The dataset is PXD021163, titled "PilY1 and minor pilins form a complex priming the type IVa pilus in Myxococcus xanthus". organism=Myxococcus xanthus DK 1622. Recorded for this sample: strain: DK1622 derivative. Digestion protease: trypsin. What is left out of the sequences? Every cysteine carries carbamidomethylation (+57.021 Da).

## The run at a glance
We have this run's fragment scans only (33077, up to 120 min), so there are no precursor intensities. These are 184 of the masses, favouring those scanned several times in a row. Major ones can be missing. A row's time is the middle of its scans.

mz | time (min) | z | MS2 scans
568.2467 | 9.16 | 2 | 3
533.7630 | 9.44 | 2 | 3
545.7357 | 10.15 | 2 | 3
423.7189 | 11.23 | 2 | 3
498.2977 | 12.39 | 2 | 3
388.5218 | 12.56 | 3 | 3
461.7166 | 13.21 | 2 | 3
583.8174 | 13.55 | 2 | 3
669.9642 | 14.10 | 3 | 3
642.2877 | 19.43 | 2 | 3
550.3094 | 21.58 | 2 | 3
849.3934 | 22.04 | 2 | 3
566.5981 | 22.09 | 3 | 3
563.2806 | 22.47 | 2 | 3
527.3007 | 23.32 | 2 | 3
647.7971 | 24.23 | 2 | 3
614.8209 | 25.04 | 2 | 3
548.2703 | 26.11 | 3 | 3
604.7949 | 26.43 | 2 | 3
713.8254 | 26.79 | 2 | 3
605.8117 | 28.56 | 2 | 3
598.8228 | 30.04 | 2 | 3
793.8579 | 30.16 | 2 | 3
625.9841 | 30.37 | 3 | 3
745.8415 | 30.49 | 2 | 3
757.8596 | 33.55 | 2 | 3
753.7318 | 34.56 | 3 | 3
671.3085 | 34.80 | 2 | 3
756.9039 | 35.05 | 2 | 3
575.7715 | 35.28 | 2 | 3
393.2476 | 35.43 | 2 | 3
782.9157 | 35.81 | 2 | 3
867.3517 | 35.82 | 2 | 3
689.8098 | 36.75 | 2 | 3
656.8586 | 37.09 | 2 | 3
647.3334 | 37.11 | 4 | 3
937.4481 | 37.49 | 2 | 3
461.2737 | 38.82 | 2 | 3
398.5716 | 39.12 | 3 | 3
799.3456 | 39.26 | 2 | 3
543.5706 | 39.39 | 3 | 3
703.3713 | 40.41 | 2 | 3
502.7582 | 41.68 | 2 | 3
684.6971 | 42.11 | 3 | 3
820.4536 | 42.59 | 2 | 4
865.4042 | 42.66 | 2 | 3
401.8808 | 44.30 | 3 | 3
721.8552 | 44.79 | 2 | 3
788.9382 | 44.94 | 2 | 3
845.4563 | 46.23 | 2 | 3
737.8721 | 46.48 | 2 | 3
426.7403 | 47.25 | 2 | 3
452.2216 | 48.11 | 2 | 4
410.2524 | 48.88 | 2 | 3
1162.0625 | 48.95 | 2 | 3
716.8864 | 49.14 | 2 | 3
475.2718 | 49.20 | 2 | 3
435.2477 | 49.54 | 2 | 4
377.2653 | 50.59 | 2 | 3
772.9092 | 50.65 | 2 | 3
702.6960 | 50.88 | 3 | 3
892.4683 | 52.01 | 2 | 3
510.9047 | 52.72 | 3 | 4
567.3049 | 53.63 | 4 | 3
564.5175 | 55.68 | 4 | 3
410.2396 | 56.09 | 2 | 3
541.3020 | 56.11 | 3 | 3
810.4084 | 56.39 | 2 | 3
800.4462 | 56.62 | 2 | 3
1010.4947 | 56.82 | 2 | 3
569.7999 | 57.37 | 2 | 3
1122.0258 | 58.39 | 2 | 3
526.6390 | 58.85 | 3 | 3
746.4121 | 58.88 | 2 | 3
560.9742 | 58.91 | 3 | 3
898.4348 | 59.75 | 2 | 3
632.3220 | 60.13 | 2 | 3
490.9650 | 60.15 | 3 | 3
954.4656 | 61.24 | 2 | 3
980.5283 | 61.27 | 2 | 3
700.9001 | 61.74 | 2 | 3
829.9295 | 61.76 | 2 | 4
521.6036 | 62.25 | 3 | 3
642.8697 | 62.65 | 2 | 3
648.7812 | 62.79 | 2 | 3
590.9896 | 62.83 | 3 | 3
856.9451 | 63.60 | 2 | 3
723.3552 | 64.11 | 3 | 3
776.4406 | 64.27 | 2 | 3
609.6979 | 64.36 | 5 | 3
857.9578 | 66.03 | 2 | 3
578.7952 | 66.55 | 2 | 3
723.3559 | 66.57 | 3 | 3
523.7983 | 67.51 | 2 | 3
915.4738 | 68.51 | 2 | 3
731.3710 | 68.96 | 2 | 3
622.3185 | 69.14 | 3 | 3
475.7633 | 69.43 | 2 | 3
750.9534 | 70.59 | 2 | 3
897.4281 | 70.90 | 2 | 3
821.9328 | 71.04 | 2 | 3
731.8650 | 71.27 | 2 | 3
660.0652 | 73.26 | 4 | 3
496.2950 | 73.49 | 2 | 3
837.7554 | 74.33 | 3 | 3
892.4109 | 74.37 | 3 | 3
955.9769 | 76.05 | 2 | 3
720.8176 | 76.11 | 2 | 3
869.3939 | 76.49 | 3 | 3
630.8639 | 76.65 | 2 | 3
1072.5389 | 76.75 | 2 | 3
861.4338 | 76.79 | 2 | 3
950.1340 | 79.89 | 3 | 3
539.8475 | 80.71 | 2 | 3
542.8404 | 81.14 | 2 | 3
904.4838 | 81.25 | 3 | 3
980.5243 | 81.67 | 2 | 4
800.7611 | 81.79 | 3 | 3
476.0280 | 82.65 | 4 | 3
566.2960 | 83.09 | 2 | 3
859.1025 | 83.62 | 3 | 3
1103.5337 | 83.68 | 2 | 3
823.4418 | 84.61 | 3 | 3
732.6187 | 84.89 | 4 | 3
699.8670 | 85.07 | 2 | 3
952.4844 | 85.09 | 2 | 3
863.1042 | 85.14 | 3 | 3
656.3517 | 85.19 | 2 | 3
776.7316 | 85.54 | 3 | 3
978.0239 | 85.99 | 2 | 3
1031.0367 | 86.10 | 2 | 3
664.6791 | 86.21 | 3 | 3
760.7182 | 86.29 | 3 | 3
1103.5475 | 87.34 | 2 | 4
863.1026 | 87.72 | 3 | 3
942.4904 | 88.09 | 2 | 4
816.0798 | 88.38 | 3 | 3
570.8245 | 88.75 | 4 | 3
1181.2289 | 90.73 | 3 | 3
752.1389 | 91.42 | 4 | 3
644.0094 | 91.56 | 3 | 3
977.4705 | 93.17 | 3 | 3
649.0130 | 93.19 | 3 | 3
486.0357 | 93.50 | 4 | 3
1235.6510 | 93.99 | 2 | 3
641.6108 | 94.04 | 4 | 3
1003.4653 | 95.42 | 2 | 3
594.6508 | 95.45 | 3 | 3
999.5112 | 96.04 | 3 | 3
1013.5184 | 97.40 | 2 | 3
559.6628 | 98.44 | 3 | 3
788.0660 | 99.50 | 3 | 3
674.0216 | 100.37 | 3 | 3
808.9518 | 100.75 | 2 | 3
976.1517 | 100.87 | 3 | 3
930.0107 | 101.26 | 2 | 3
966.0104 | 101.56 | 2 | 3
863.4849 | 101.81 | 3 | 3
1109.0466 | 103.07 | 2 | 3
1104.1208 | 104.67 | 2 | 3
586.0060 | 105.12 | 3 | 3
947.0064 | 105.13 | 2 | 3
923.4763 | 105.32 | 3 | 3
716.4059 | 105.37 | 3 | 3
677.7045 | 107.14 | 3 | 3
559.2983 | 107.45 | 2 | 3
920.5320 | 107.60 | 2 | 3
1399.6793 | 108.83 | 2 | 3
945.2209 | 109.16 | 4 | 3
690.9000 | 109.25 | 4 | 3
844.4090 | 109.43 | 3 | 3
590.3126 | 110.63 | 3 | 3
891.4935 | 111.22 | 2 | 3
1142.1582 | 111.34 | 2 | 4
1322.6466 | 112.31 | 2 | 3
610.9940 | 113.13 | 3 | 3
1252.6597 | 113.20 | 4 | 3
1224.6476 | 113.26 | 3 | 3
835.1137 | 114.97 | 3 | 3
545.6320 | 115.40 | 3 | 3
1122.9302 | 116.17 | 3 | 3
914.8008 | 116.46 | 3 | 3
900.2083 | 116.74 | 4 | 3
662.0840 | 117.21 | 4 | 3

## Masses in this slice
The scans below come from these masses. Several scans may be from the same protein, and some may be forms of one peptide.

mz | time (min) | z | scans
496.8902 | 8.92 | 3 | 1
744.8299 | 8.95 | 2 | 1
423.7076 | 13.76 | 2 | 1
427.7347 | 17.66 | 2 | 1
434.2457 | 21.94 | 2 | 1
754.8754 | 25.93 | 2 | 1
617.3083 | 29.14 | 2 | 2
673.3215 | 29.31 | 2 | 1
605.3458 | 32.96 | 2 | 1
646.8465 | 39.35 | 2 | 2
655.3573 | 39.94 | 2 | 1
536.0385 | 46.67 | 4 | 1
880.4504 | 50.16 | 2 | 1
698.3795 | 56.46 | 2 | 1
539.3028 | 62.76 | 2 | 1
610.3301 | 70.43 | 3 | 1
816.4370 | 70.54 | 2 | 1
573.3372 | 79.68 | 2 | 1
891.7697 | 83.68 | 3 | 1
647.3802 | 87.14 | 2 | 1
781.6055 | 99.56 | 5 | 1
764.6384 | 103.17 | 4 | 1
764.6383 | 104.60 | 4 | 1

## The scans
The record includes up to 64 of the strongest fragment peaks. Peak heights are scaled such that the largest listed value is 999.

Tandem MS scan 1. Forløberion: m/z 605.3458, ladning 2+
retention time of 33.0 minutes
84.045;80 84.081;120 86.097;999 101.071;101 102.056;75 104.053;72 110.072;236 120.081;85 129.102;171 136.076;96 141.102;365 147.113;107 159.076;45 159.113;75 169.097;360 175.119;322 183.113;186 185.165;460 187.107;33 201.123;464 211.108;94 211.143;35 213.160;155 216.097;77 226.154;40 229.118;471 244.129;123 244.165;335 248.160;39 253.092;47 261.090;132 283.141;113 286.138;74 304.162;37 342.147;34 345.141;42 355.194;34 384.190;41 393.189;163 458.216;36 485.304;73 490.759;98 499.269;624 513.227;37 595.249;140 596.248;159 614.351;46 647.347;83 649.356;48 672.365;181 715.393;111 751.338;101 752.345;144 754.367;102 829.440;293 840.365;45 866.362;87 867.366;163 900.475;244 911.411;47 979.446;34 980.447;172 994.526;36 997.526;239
Assignments:
147.11 → y1+
244.17 → y2+
485.30 → y4+
614.35 → y5+
715.39 → y6+
829.44 → y7+
900.48 → y8+
997.53 → y9+
499.27 → y9++
213.16 → b2+
129.10 → y1-H2O+
226.15 → y2-H2O+
355.19 → y3-NH3+
490.76 → y9-NH3++
185.17 → a2+
283.14 → int. PAN
345.14 → int. NTE
384.19 → int. PANT
513.23 → int. PANTE
84.05 → E-H2O immonium
84.08 → K-NH3 immonium
86.10 → L/I immonium
101.07 → Q immonium
102.06 → E immonium
Best hit: LVPANTELQPK
Reliability: 0.99
Source protein: Uncharacterized protein (MXAN_2499, Q1D9F5)

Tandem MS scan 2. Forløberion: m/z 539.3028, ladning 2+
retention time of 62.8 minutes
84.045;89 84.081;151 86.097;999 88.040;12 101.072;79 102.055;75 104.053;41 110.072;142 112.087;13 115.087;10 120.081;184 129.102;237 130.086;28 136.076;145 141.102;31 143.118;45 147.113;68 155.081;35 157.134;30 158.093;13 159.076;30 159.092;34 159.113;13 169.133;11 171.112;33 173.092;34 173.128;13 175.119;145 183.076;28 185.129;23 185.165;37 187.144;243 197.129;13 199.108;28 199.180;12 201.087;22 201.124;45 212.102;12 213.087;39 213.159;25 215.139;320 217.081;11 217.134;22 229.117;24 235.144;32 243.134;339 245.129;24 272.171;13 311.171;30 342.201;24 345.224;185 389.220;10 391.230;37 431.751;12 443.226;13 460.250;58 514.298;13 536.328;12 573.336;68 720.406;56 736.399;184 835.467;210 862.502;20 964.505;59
Assignments:
175.12 → y1+
345.22 → y3+
460.25 → y4+
573.34 → y5+
736.40 → y6+
835.47 → y7+
964.51 → y8+
243.13 → b2+
342.20 → b3+
158.09 → y1-NH3+
443.23 → y4-NH3+
215.14 → a2+
143.12 → int. GL-CO
171.11 → int. GL
201.12 → int. EV-CO
229.12 → int. EV
84.05 → E-H2O immonium
86.10 → L/I immonium
88.04 → D immonium
102.06 → E immonium
112.09 → R-NH3 immonium
136.08 → Y immonium
Best hit: IEVYLDGLR
Reliability: 0.99
Source protein: Dps family protein (MXAN_1562, Q1DC09)

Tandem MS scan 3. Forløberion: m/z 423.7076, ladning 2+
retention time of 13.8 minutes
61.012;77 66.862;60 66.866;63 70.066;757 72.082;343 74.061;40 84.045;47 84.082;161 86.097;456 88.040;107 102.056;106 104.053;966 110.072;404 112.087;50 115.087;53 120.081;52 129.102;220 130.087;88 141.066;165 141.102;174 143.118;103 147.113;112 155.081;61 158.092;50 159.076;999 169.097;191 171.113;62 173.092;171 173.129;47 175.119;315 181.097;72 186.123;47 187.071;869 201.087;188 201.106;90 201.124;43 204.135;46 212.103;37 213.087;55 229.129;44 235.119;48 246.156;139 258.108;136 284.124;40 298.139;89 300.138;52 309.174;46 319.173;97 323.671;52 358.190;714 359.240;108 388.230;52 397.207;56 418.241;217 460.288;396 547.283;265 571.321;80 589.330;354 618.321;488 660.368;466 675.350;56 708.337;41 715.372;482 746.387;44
Assignments:
175.12 → y1+
319.17 → y3+
418.24 → y4+
547.28 → y5+
618.32 → y6+
715.37 → y7+
358.19 → y7++
300.14 → b3+
158.09 → y1-NH3+
201.11 → a2+
298.14 → int. PAE
397.21 → int. PAEV
70.07 → P immonium
72.08 → V immonium
84.05 → E-H2O immonium
102.06 → E immonium
104.05 → M immonium
112.09 → R-NH3 immonium
Best hit: MPAEVGSR
Reliability: 0.90
Source protein: Universal stress family protein (MXAN_5113, Q1D256)
Probably co-isolated: DAAETIAR [z=2] - b2+ 187.07, y2+ 246.16, b3+ 258.11, y3+ 359.24, y4+ 460.29, y5+ 589.33, y6+ 660.37

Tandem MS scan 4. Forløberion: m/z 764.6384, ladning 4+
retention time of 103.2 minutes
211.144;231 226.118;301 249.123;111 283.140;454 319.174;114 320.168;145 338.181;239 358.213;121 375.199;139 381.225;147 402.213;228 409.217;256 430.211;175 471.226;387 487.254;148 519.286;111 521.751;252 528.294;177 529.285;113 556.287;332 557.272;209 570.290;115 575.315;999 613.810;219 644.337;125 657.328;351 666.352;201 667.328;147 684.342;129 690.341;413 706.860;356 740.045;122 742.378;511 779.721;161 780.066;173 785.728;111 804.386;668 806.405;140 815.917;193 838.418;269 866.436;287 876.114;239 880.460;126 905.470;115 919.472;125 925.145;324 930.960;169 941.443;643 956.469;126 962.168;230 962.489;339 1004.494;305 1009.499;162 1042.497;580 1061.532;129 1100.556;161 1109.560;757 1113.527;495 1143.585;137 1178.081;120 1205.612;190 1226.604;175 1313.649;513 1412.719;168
Assignments:
375.20 → y3+
575.32 → y5+
690.34 → y6+
804.39 → y7+
941.44 → y8+
471.23 → y8++
1042.50 → y9+
521.75 → y9++
1113.53 → y10+
557.27 → y10++
1226.60 → y11+
613.81 → y11++
1313.65 → y12+
657.33 → y12++
1412.72 → y13+
706.86 → y13++
742.38 → y14++
815.92 → y15++
866.44 → y16++
930.96 → y17++
1004.49 → y18++
1109.56 → y20++
740.05 → y20+++
1178.08 → y21++
785.73 → y21+++
876.11 → y24+++
925.15 → y25+++
283.14 → b3+
430.21 → b4+
838.42 → b8+
1100.56 → y20-H2O++
684.34 → b7-NH3+
402.21 → a4+
211.14 → int. PL
226.12 → int. PQ
249.12 → int. TF
338.18 → int. SLH
358.21 → int. PLF
409.22 → int. ASLH
487.25 → int. PLFE
644.34 → int. PQFASL
Best hit: GPQFASLHPLFETFAVSLATHNDSIAER
Reliability: 0.99
Source protein: Dps family protein (MXAN_1562, Q1DC09)

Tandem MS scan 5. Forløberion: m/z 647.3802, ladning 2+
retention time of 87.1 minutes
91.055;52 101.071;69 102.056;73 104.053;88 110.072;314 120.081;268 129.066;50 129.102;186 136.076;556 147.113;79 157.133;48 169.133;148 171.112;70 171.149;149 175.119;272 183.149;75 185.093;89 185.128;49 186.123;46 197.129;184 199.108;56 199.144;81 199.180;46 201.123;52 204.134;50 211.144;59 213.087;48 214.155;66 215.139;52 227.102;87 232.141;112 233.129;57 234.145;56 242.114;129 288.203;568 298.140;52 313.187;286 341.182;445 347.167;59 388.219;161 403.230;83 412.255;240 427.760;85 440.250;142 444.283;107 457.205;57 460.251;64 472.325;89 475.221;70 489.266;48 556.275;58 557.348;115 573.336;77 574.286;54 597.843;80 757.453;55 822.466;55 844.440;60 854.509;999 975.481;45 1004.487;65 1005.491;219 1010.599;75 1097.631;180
Assignments:
175.12 → y1+
288.20 → y2+
472.33 → y4+
757.45 → y7+
854.51 → y8+
427.76 → y8++
1010.60 → y10+
1097.63 → y11+
597.84 → y12++
197.13 → b2+
341.18 → b4+
440.25 → b5+
169.13 → a2+
313.19 → a4+
412.26 → a5+
242.11 → int. PSG
Best hit: VPSGVPGLDALLR
Reliability: 0.99
Source protein: non-specific serine/threonine protein kinase (MXAN_7149, Q1CWG1)

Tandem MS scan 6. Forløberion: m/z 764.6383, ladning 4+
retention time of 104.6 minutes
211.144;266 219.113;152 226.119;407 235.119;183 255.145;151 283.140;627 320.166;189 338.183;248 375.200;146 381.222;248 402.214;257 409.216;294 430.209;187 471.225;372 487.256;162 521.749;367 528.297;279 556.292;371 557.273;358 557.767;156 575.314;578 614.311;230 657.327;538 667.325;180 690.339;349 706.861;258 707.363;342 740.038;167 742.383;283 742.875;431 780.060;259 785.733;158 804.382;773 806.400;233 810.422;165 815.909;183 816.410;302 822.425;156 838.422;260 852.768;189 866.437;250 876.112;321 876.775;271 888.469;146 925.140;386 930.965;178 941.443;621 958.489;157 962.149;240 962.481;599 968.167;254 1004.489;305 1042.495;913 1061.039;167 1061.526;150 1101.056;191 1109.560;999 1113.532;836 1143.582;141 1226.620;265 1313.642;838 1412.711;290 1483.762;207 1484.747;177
Same precursor as scan 4. Recurring here: scan 4's y16++, y17++, y18++, y20++, y20+++, y21+++, y24+++ and y25+++.
Assignments:
375.20 → y3+
575.31 → y5+
690.34 → y6+
804.38 → y7+
941.44 → y8+
471.23 → y8++
1042.50 → y9+
521.75 → y9++
1113.53 → y10+
557.27 → y10++
1226.62 → y11+
1313.64 → y12+
657.33 → y12++
1412.71 → y13+
706.86 → y13++
1483.76 → y14+
742.38 → y14++
815.91 → y15++
866.44 → y16++
930.97 → y17++
1004.49 → y18++
1061.04 → y19++
1109.56 → y20++
740.04 → y20+++
785.73 → y21+++
876.11 → y24+++
925.14 → y25+++
283.14 → b3+
430.21 → b4+
838.42 → b8+
822.43 → b15++
1101.06 → y20-NH3++
255.15 → a3+
402.21 → a4+
810.42 → a8+
211.14 → int. PL
219.11 → int. FA
226.12 → int. PQ
235.12 → int. HP
338.18 → int. SLH
409.22 → int. ASLH
487.26 → int. PLFE
707.36 → y13++ iso1
816.41 → y15++ iso1
Best hit: GPQFASLHPLFETFAVSLATHNDSIAER
Reliability: 0.99
Source protein: Dps family protein (MXAN_1562, Q1DC09)

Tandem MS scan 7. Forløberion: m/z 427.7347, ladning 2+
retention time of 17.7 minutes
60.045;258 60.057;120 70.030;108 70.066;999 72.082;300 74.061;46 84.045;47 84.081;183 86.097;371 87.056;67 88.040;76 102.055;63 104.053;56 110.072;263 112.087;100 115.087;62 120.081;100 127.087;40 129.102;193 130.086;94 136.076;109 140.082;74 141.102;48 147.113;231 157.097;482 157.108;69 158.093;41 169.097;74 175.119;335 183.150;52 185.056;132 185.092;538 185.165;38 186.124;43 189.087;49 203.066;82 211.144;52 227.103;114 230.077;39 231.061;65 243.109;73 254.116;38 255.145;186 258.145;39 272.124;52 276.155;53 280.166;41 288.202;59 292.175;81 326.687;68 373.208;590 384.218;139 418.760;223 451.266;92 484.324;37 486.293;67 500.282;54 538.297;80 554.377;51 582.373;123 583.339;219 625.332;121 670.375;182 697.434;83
Assignments:
147.11 → y1+
276.16 → y2+
373.21 → y3+
486.29 → y4+
292.18 → y5++
670.38 → y6+
384.22 → y7++
185.09 → b2+
272.12 → b3+
129.10 → y1-H2O+
130.09 → y1-NH3+
258.15 → y2-H2O+
326.69 → y6-H2O++
254.12 → b3-H2O+
60.05 → a1+
157.10 → a2+
183.15 → int. PL-CO
211.14 → int. PL
227.10 → int. PE
70.07 → P immonium
84.05 → E-H2O immonium
84.08 → K-NH3 immonium
86.10 → L/I immonium
102.06 → E immonium
Best hit: SPSPLPEK
Reliability: 0.99
Source protein: Dps family protein (MXAN_1562, Q1DC09)

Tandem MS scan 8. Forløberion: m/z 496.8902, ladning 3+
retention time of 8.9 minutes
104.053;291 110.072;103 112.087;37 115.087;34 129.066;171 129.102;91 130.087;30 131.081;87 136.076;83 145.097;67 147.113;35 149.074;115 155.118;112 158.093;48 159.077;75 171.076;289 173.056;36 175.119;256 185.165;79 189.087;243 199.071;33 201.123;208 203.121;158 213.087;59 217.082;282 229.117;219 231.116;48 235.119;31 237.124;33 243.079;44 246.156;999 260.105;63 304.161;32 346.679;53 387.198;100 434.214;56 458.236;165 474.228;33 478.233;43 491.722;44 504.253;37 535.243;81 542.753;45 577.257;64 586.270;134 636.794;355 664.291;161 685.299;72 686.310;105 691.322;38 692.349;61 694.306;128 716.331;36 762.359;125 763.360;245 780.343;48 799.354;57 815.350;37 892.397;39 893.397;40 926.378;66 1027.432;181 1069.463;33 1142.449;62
Assignments:
175.12 → y1+
246.16 → y2+
458.24 → y4+
799.35 → y7+
478.23 → y8++
542.75 → y9++
586.27 → y10++
636.79 → y11++
694.31 → y12++
217.08 → b2+
158.09 → y1-NH3+
685.30 → y12-H2O++
199.07 → b2-H2O+
189.09 → a2+
213.09 → int. PD
474.23 → int. TSER
112.09 → R-NH3 immonium
Best hit: TDTSERPDEPDAR
Reliability: 0.99
Source protein: non-specific serine/threonine protein kinase (MXAN_7149, Q1CWG1)

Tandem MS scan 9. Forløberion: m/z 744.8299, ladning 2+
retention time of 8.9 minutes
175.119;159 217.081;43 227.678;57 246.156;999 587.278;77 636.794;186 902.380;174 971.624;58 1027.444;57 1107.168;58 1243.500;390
The same neutral mass as scan 8, in a different charge state and at about the same time. Recurring here: that scan's b2+, y1+, y2+ and y11++.
Assignments:
175.12 → y1+
246.16 → y2+
587.28 → y5+
636.79 → y11++
217.08 → b2+
902.38 → b8+
1243.50 → b11+
Best hit: TDTSERPDEPDAR
Reliability: 0.90
Source protein: non-specific serine/threonine protein kinase (MXAN_7149, Q1CWG1)

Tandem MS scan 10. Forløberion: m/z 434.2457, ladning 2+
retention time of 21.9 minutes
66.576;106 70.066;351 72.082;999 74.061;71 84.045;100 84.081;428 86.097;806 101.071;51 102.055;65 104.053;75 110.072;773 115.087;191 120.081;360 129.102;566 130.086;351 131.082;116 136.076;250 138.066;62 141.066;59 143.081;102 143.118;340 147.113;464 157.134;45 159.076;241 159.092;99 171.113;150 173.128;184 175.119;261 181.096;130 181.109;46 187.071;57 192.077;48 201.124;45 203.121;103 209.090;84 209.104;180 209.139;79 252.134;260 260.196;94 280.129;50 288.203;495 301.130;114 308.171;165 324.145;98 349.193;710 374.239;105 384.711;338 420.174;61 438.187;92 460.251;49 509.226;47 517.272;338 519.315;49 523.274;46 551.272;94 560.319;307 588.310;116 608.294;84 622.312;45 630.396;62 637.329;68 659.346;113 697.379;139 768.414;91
Assignments:
147.11 → y1+
260.20 → y2+
374.24 → y3+
560.32 → y4+
697.38 → y5+
349.19 → y5++
768.41 → y6+
384.71 → y6++
171.11 → b2+
308.17 → b3+
608.29 → b5+
129.10 → y1-H2O+
130.09 → y1-NH3+
143.12 → a2+
181.11 → int. AH-CO
209.10 → int. AH
301.13 → int. WN
324.15 → int. HW
438.19 → int. HWN
509.23 → int. AHWN
551.27 → int. HWNI
72.08 → V immonium
84.08 → K-NH3 immonium
86.10 → L/I immonium
110.07 → H immonium
159.09 → W immonium
Best hit: VAHWNIK
Reliability: 0.99
Source protein: Dps family protein (MXAN_1562, Q1DC09)

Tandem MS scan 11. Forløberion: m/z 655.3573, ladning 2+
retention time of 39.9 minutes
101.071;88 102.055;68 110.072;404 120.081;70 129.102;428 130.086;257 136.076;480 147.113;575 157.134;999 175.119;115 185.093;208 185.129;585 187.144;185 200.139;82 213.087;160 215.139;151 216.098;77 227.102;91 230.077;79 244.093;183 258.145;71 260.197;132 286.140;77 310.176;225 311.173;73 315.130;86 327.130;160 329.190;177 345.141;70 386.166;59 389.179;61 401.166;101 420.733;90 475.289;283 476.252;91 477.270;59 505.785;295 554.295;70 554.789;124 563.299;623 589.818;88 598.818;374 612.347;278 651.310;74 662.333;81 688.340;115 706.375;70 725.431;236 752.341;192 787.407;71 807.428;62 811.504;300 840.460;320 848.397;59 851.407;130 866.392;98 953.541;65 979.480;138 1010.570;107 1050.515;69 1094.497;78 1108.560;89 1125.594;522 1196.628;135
Assignments:
147.11 → y1+
260.20 → y2+
475.29 → y4+
612.35 → y5+
725.43 → y6+
840.46 → y7+
420.73 → y7++
953.54 → y8+
477.27 → y8++
1010.57 → y9+
505.79 → y9++
1125.59 → y10+
563.30 → y10++
1196.63 → y11+
598.82 → y11++
185.13 → b2+
1050.52 → b10+
129.10 → y1-H2O+
130.09 → y1-NH3+
1108.56 → y10-NH3+
554.30 → y10-H2O++
554.79 → y10-NH3++
589.82 → y11-H2O++
157.13 → a2+
216.10 → int. SQ
244.09 → int. ADG
286.14 → int. DGL
401.17 → int. DGLD
101.07 → Q immonium
110.07 → H immonium
Best hit: LADGLDLHSQIK
Reliability: 0.99
Source protein: Dps family protein (MXAN_1562, Q1DC09)

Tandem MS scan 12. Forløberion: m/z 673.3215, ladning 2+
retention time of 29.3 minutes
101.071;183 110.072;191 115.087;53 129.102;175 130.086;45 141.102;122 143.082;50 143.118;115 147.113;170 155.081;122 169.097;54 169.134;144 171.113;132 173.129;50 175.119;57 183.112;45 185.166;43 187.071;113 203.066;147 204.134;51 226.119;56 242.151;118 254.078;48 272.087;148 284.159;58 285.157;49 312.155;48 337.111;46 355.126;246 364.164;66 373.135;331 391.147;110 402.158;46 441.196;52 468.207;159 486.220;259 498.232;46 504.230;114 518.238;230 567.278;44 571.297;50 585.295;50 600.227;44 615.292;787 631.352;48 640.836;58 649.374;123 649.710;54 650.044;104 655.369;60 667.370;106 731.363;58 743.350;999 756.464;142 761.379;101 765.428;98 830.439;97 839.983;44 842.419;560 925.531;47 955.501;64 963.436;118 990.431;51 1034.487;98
Assignments:
147.11 → y1+
204.13 → y2+
364.16 → y3+
518.24 → y5+
615.29 → y6+
743.35 → y8+
842.42 → y9+
955.50 → y10+
203.07 → b2+
391.15 → b4+
504.23 → b5+
731.36 → b8+
129.10 → y1-H2O+
130.09 → y1-NH3+
272.09 → b3-H2O+
373.14 → b4-H2O+
486.22 → b5-H2O+
143.12 → int. VA-CO
155.08 → int. GP
171.11 → int. VA
226.12 → int. AGP
Best hit: DSSTLVAGPPGCGK
Reliability: 0.99
Source protein: non-specific serine/threonine protein kinase (MXAN_7149, Q1CWG1)

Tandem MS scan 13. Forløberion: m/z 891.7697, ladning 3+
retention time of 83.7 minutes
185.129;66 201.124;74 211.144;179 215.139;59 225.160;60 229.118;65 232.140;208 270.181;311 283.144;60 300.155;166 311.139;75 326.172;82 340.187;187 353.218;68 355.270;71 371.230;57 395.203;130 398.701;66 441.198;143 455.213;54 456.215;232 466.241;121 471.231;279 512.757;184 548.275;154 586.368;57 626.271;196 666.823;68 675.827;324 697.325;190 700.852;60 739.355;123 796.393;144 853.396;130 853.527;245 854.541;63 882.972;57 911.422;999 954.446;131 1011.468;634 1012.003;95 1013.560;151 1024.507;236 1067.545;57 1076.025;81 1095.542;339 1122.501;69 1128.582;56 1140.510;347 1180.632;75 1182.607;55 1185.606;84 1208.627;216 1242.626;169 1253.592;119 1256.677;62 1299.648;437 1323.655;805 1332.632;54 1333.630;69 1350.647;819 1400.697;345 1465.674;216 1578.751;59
Assignments:
232.14 → y2+
395.20 → y3+
466.24 → y4+
626.27 → y5+
739.36 → y6+
853.40 → y7+
954.45 → y8+
1011.47 → y9+
1140.51 → y10+
1253.59 → y11+
1350.65 → y12+
675.83 → y12++
1465.67 → y13+
1578.75 → y14+
471.23 → b5+
697.33 → b7+
796.39 → b8+
398.70 → b8++
911.42 → b9+
456.22 → b9++
1024.51 → b10+
512.76 → b10++
1095.54 → b11+
548.28 → b11++
1208.63 → b12+
1323.66 → b13+
1122.50 → y10-H2O+
1332.63 → y12-H2O+
1333.63 → y12-NH3+
666.82 → y12-H2O++
1067.55 → a11+
1180.63 → a12+
185.13 → int. IA
201.12 → int. EV-CO
211.14 → int. PL
229.12 → int. EV
300.16 → int. DIA
326.17 → int. PEV
340.19 → int. PLE
441.20 → int. PEVD
455.21 → int. DPLE
Best hit: RGEGAPEVDIALDPLEGTNLCAYGR
Reliability: 0.90
Source protein: Fructose-1,6-bisphosphatase (glpX, Q1D3Z7)
Probably co-isolated: LGVLTGGGDCPGLNALIR [z=2] - b3+ 270.18, y5+ 586.37, y8+ 853.53, y9+ 1013.56, y10+ 1128.58, y11+ 1185.61, y12+ 1242.63, y13+ 1299.65, y14+ 1400.70

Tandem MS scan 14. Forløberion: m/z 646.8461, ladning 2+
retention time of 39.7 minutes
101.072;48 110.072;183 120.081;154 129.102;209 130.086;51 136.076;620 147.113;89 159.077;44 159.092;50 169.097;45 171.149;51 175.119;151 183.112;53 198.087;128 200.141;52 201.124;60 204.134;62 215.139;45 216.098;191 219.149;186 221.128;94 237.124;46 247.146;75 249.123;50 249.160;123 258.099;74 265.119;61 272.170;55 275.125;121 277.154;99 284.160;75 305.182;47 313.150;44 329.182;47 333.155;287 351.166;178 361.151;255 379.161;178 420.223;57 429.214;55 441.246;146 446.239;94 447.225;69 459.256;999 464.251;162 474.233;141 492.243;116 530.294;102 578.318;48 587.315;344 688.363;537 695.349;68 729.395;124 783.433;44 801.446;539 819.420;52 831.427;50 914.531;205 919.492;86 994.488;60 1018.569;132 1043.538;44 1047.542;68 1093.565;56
Assignments:
147.11 → y1+
204.13 → y2+
305.18 → y3+
459.26 → y5+
530.29 → y6+
587.32 → y7+
688.36 → y8+
801.45 → y9+
914.53 → y10+
216.10 → b3+
379.16 → b4+
492.24 → b5+
129.10 → y1-H2O+
130.09 → y1-NH3+
441.25 → y5-H2O+
783.43 → y9-H2O+
198.09 → b3-H2O+
361.15 → b4-H2O+
474.23 → b5-H2O+
351.17 → a4+
464.25 → a5+
159.08 → int. GT
169.10 → int. AP
215.14 → int. IT
237.12 → int. TY-CO
249.16 → int. YI-CO
265.12 → int. TY
277.15 → int. YI
313.15 → int. PGTG
136.08 → Y immonium
Best hit: GGTYIITGAPGTGK
Reliability: 0.99
Source protein: non-specific serine/threonine protein kinase (MXAN_7149, Q1CWG1)

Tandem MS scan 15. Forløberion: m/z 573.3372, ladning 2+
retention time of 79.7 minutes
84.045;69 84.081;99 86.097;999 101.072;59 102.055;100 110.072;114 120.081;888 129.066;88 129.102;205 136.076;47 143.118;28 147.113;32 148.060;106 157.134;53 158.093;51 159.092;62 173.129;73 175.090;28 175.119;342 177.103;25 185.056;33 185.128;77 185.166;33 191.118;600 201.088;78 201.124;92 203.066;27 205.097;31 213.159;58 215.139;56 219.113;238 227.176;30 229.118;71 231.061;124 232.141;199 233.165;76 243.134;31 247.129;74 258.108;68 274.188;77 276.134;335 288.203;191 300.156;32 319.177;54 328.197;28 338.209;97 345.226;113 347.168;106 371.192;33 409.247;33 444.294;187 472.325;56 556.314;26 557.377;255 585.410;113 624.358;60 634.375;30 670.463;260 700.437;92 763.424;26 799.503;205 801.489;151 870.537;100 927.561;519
Assignments:
175.12 → y1+
232.14 → y2+
345.23 → y3+
444.29 → y4+
557.38 → y5+
670.46 → y6+
799.50 → y7+
870.54 → y8+
927.56 → y9+
219.11 → b2+
276.13 → b3+
347.17 → b4+
158.09 → y1-NH3+
328.20 → y3-NH3+
191.12 → a2+
319.18 → a4+
101.07 → int. GA-CO
129.07 → int. GA
177.10 → int. FG-CO
185.17 → int. IV-CO
201.09 → int. AE
205.10 → int. FG
213.16 → int. IV
215.14 → int. EL-CO
227.18 → int. LI
243.13 → int. EL
258.11 → int. GAE
371.19 → int. GAEL
84.05 → E-H2O immonium
86.10 → L/I immonium
102.06 → E immonium
120.08 → F immonium
Best hit: AFGAELIVLGR
Reliability: 0.99
Source protein: Universal stress family protein (MXAN_5113, Q1D256)

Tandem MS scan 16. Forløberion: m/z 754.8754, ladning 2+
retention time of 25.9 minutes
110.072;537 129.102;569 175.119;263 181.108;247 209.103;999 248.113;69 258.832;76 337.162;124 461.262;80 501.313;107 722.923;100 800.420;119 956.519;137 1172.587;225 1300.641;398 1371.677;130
Assignments:
175.12 → y1+
501.31 → y5+
800.42 → y8+
956.52 → y10+
1172.59 → y12+
1300.64 → y14+
1371.68 → y15+
209.10 → b2+
337.16 → b4+
248.11 → b3-H2O+
181.11 → a2+
110.07 → H immonium
Best hit: HAGASEGVSPDAALAR
Reliability: 0.90
Source protein: Uncharacterized protein (MXAN_2721, Q1D8T5)

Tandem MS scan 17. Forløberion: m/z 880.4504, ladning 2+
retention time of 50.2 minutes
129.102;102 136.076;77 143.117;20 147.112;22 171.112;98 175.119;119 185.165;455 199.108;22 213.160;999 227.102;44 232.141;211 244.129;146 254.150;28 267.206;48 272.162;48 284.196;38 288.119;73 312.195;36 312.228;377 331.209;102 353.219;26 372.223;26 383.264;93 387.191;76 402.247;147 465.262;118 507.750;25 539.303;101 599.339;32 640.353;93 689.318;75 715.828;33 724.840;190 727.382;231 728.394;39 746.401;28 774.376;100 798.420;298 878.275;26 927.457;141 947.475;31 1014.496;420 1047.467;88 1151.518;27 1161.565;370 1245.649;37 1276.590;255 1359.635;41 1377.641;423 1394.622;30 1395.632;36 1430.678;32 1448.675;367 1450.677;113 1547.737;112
Assignments:
175.12 → y1+
232.14 → y2+
331.21 → y3+
402.25 → y4+
539.30 → y5+
640.35 → y6+
727.38 → y7+
798.42 → y8+
927.46 → y9+
1014.50 → y10+
507.75 → y10++
1161.57 → y11+
1276.59 → y12+
1377.64 → y13+
689.32 → y13++
1448.68 → y14+
724.84 → y14++
1547.74 → y15+
774.38 → y15++
213.16 → b2+
312.23 → b3+
383.26 → b4+
599.34 → b6+
746.40 → b7+
1359.64 → y13-H2O+
715.83 → y14-H2O++
728.39 → b7-H2O+
185.17 → a2+
143.12 → int. VA-CO
171.11 → int. VA
254.15 → int. VAT-H2O
272.16 → int. VAT
284.20 → int. LVA
288.12 → int. ATD
Best hit: VLVATDFSEASTHAVGR
Reliability: 0.99
Source protein: Universal stress family protein (MXAN_5113, Q1D256)

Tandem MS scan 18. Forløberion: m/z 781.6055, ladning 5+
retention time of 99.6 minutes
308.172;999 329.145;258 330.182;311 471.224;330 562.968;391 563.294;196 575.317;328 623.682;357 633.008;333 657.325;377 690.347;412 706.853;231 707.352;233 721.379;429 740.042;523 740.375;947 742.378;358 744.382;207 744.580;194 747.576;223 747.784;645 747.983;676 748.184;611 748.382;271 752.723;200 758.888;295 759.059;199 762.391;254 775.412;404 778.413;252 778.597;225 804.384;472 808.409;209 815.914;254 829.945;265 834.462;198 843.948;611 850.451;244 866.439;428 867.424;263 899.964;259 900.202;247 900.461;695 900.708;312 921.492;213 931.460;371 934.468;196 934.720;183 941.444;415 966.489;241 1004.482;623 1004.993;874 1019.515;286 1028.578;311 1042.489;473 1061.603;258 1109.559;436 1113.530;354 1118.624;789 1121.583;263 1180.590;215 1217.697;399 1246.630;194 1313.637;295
Compared with scan 4, the neutral mass is about 848.47 Da heavier. Recurring here: scan 4's y12++, y13++, y14++, y15++, y16++, y18++, y20++ and y20+++.
Assignments:
575.32 → y5+
690.35 → y6+
804.38 → y7+
941.44 → y8+
471.22 → y8++
1042.49 → y9+
1113.53 → y10+
1313.64 → y12+
657.33 → y12++
706.85 → y13++
742.38 → y14++
815.91 → y15++
866.44 → y16++
1004.48 → y18++
1109.56 → y20++
740.04 → y20+++
308.17 → b3+
721.38 → b6+
775.41 → b14++
843.95 → b15++
562.97 → b15+++
633.01 → b17+++
1246.63 → b22++
707.35 → y13++ iso1
740.38 → y20+++ iso1
Best hit: VAHWNIKGPQFASLHPLFETFAVSLATHNDSIAER
Reliability: 0.90
Source protein: Dps family protein (MXAN_1562, Q1DC09)

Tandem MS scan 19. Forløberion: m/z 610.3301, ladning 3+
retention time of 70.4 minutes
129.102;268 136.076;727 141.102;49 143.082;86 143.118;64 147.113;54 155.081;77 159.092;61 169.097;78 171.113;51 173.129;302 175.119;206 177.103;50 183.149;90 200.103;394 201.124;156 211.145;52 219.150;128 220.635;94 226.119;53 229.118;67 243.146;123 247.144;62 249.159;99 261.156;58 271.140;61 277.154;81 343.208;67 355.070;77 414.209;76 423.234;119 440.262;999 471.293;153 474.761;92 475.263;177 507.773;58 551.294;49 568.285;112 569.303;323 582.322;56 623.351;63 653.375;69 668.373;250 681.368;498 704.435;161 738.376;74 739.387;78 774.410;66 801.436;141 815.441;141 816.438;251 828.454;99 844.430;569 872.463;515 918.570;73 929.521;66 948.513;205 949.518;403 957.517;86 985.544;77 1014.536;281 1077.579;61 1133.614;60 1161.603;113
Assignments:
175.12 → y1+
343.21 → y3+
440.26 → y4+
220.64 → y4++
569.30 → y5+
668.37 → y6+
815.44 → y7+
872.46 → y8+
985.54 → y9+
414.21 → b3+
568.29 → b5+
681.37 → b6+
844.43 → b7+
957.52 → b8+
1014.54 → b9+
507.77 → b9++
1161.60 → b10+
423.23 → y4-NH3+
551.29 → y5-H2O+
653.38 → a6+
816.44 → a7+
929.52 → a8+
1133.61 → a10+
141.10 → int. PA-CO
143.12 → int. GL-CO
155.08 → int. PG
169.10 → int. PA
171.11 → int. GL
201.12 → int. VE-CO
219.15 → int. FV-CO
229.12 → int. VE
247.14 → int. FV
249.16 → int. LY-CO
277.15 → int. LY
136.08 → Y immonium
Best hit: RQEPGLYLGFVEPPAR
Reliability: 0.99
Source protein: non-specific serine/threonine protein kinase (MXAN_7149, Q1CWG1)
Probably co-isolated: AAGAPLDTLFSR [z=2] - b2+ 143.08, b3+ 200.10, b4+ 271.14, y5+ 623.35, y6+ 738.38, y8+ 948.51

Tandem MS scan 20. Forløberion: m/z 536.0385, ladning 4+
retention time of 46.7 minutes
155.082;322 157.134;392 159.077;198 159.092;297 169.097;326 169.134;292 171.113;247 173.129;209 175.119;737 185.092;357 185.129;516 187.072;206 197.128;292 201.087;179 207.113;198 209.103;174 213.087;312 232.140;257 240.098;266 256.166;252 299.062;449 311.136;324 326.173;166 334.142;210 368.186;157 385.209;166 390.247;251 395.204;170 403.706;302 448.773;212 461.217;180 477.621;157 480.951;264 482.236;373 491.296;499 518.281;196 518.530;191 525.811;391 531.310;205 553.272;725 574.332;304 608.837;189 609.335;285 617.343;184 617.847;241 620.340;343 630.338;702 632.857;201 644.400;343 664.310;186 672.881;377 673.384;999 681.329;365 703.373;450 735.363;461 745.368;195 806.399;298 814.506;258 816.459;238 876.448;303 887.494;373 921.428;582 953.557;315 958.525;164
Assignments:
175.12 → y1+
390.25 → y3+
491.30 → y4+
620.34 → y5+
735.36 → y6+
368.19 → y6++
806.40 → y7+
403.71 → y7++
921.43 → y8+
461.22 → y8++
958.53 → y17++
518.28 → y19++++
169.10 → b2+
525.81 → b10++
876.45 → b17++
385.21 → int. VAVD
518.53 → y19++++ iso1
Best hit: APGPYLRPVVAVDADETSKR
Reliability: 0.99
Source protein: Universal stress family protein (MXAN_5113, Q1D256)

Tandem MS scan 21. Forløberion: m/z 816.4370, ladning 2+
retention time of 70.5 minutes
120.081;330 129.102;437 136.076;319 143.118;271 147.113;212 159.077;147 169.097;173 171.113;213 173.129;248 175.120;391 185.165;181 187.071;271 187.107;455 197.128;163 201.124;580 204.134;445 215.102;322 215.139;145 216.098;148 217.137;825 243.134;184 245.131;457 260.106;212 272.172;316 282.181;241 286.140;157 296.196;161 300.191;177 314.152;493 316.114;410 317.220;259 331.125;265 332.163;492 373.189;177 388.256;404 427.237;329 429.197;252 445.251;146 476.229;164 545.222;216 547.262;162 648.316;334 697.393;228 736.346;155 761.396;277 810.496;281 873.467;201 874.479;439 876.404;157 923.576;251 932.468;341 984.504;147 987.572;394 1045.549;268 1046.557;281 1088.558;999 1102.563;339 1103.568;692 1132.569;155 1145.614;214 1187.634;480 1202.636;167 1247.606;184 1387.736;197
Assignments:
147.11 → y1+
204.13 → y2+
317.22 → y3+
388.26 → y4+
873.47 → y8+
1088.56 → y10+
1187.63 → y11+
1387.74 → y13+
245.13 → b2+
332.16 → b3+
445.25 → b4+
129.10 → y1-H2O+
187.11 → y2-NH3+
300.19 → y3-NH3+
984.50 → y9-NH3+
314.15 → b3-H2O+
427.24 → b4-H2O+
217.14 → a2+
429.20 → int. DEIA
Best hit: MLSLVSQQDEIALGK
Reliability: 0.99
Source protein: Peptidase, M48 family (MXAN_6435, Q1CYG4)

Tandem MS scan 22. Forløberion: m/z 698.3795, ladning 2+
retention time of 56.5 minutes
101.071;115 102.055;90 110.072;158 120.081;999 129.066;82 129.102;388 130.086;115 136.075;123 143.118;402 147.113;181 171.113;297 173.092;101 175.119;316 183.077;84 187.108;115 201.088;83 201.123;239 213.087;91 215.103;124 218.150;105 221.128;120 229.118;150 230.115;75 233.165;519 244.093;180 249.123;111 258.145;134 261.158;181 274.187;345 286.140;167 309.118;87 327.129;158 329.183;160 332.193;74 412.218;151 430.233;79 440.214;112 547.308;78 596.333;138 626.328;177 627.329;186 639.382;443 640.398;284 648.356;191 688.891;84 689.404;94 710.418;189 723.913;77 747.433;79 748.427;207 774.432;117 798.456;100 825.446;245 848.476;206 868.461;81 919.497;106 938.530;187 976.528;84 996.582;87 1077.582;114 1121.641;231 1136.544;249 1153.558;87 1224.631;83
Assignments:
147.11 → y1+
261.16 → y2+
332.19 → y3+
639.38 → y6+
710.42 → y7+
825.45 → y8+
938.53 → y9+
201.09 → b2+
129.10 → y1-H2O+
130.09 → y1-NH3+
183.08 → b2-H2O+
327.13 → b4-H2O+
440.21 → b5-H2O+
102.06 → a1+
173.09 → a2+
Best hit: EASGLLDAPPLANK
Reliability: 0.99
Source protein: Uncharacterized protein (MXAN_2499, Q1D9F5)

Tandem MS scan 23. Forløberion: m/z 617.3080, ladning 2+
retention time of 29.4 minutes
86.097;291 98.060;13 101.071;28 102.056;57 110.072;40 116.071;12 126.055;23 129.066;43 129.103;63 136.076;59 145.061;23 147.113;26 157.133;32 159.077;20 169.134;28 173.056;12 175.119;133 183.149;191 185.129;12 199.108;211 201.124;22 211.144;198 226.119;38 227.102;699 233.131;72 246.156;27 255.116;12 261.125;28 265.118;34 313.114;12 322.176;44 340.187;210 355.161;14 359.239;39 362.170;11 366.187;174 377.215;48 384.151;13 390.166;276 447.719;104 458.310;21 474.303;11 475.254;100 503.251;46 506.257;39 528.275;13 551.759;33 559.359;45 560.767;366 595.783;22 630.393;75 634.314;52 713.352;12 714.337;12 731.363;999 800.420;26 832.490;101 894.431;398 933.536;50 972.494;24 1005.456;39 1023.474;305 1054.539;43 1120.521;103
Assignments:
175.12 → y1+
377.22 → y3+
506.26 → y4+
634.31 → y5+
731.36 → y6+
366.19 → y6++
894.43 → y7+
447.72 → y7++
1023.47 → y8+
1120.52 → y9+
560.77 → y9++
211.14 → b2+
340.19 → b3+
503.25 → b4+
713.35 → y6-H2O+
714.34 → y6-NH3+
1005.46 → y8-H2O+
551.76 → y9-H2O++
322.18 → b3-H2O+
183.15 → a2+
475.25 → a4+
199.11 → int. PE-CO
226.12 → int. PQ
227.10 → int. PE
261.13 → int. YP
355.16 → int. PQE
390.17 → int. PEY
86.10 → L/I immonium
101.07 → Q immonium
102.06 → E immonium
136.08 → Y immonium
Best hit: LPEYPQETTR
Reliability: 0.99
Source protein: Dps family protein (MXAN_1562, Q1DC09)

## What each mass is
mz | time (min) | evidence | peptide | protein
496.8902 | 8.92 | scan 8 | TDTSERPDEPDAR | non-specific serine/threonine protein kinase (Q1CWG1)
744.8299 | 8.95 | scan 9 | TDTSERPDEPDAR | non-specific serine/threonine protein kinase (Q1CWG1)
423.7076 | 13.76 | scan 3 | MPAEVGSR | Universal stress family protein (Q1D256)
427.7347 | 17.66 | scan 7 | SPSPLPEK | Dps family protein (Q1DC09)
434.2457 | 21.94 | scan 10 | VAHWNIK | Dps family protein (Q1DC09)
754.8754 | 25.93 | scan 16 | HAGASEGVSPDAALAR | Uncharacterized protein (Q1D8T5)
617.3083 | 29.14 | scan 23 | LPEYPQETTR | Dps family protein (Q1DC09)
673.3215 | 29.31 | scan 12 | DSSTLVAGPPGCGK | non-specific serine/threonine protein kinase (Q1CWG1)
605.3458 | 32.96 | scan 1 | LVPANTELQPK | Uncharacterized protein (Q1D9F5)
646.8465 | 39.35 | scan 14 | GGTYIITGAPGTGK | non-specific serine/threonine protein kinase (Q1CWG1)
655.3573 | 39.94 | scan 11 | LADGLDLHSQIK | Dps family protein (Q1DC09)
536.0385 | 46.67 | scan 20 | APGPYLRPVVAVDADETSKR | Universal stress family protein (Q1D256)
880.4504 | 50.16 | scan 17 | VLVATDFSEASTHAVGR | Universal stress family protein (Q1D256)
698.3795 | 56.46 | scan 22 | EASGLLDAPPLANK | Uncharacterized protein (Q1D9F5)
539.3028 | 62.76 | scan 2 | IEVYLDGLR | Dps family protein (Q1DC09)
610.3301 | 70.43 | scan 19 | RQEPGLYLGFVEPPAR | non-specific serine/threonine protein kinase (Q1CWG1)
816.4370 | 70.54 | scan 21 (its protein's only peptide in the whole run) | MLSLVSQQDEIALGK | Peptidase, M48 family (Q1CYG4) (rests on one peptide)
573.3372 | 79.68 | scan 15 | AFGAELIVLGR | Universal stress family protein (Q1D256)
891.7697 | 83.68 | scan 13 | RGEGAPEVDIALDPLEGTNLCAYGR | glpX
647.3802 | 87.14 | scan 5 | VPSGVPGLDALLR | non-specific serine/threonine protein kinase (Q1CWG1)
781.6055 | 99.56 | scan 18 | VAHWNIKGPQFASLHPLFETFAVSLATHNDSIAER | Dps family protein (Q1DC09)
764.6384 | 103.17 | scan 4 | GPQFASLHPLFETFAVSLATHNDSIAER | Dps family protein (Q1DC09)
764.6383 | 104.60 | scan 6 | GPQFASLHPLFETFAVSLATHNDSIAER | Dps family protein (Q1DC09)

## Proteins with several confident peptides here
- Scans 1 and 22: 2 peptides of Uncharacterized protein (MXAN_2499, Q1D9F5). These scans cover residues 116-129 and 137-147 of its 218 residues.
- Scans 2, 4, 6, 7, 10, 11, 18 and 23: 7 peptides of Dps family protein (MXAN_1562, Q1DC09). These scans cover residues 4-11, 24-70, 91-100 and 112-120 of its 158 residues.
- Scans 3, 15, 17 and 20: 4 peptides of Universal stress family protein (MXAN_5113, Q1D256). These scans cover residues 15-31, 53-60, 108-118 and 151-170 of its 302 residues.
- Scans 5, 8, 9, 12, 14 and 19: 5 peptides of non-specific serine/threonine protein kinase (MXAN_7149, Q1CWG1). These scans cover residues 2-27, 33-46, 268-281 and 295-310 of its 514 residues.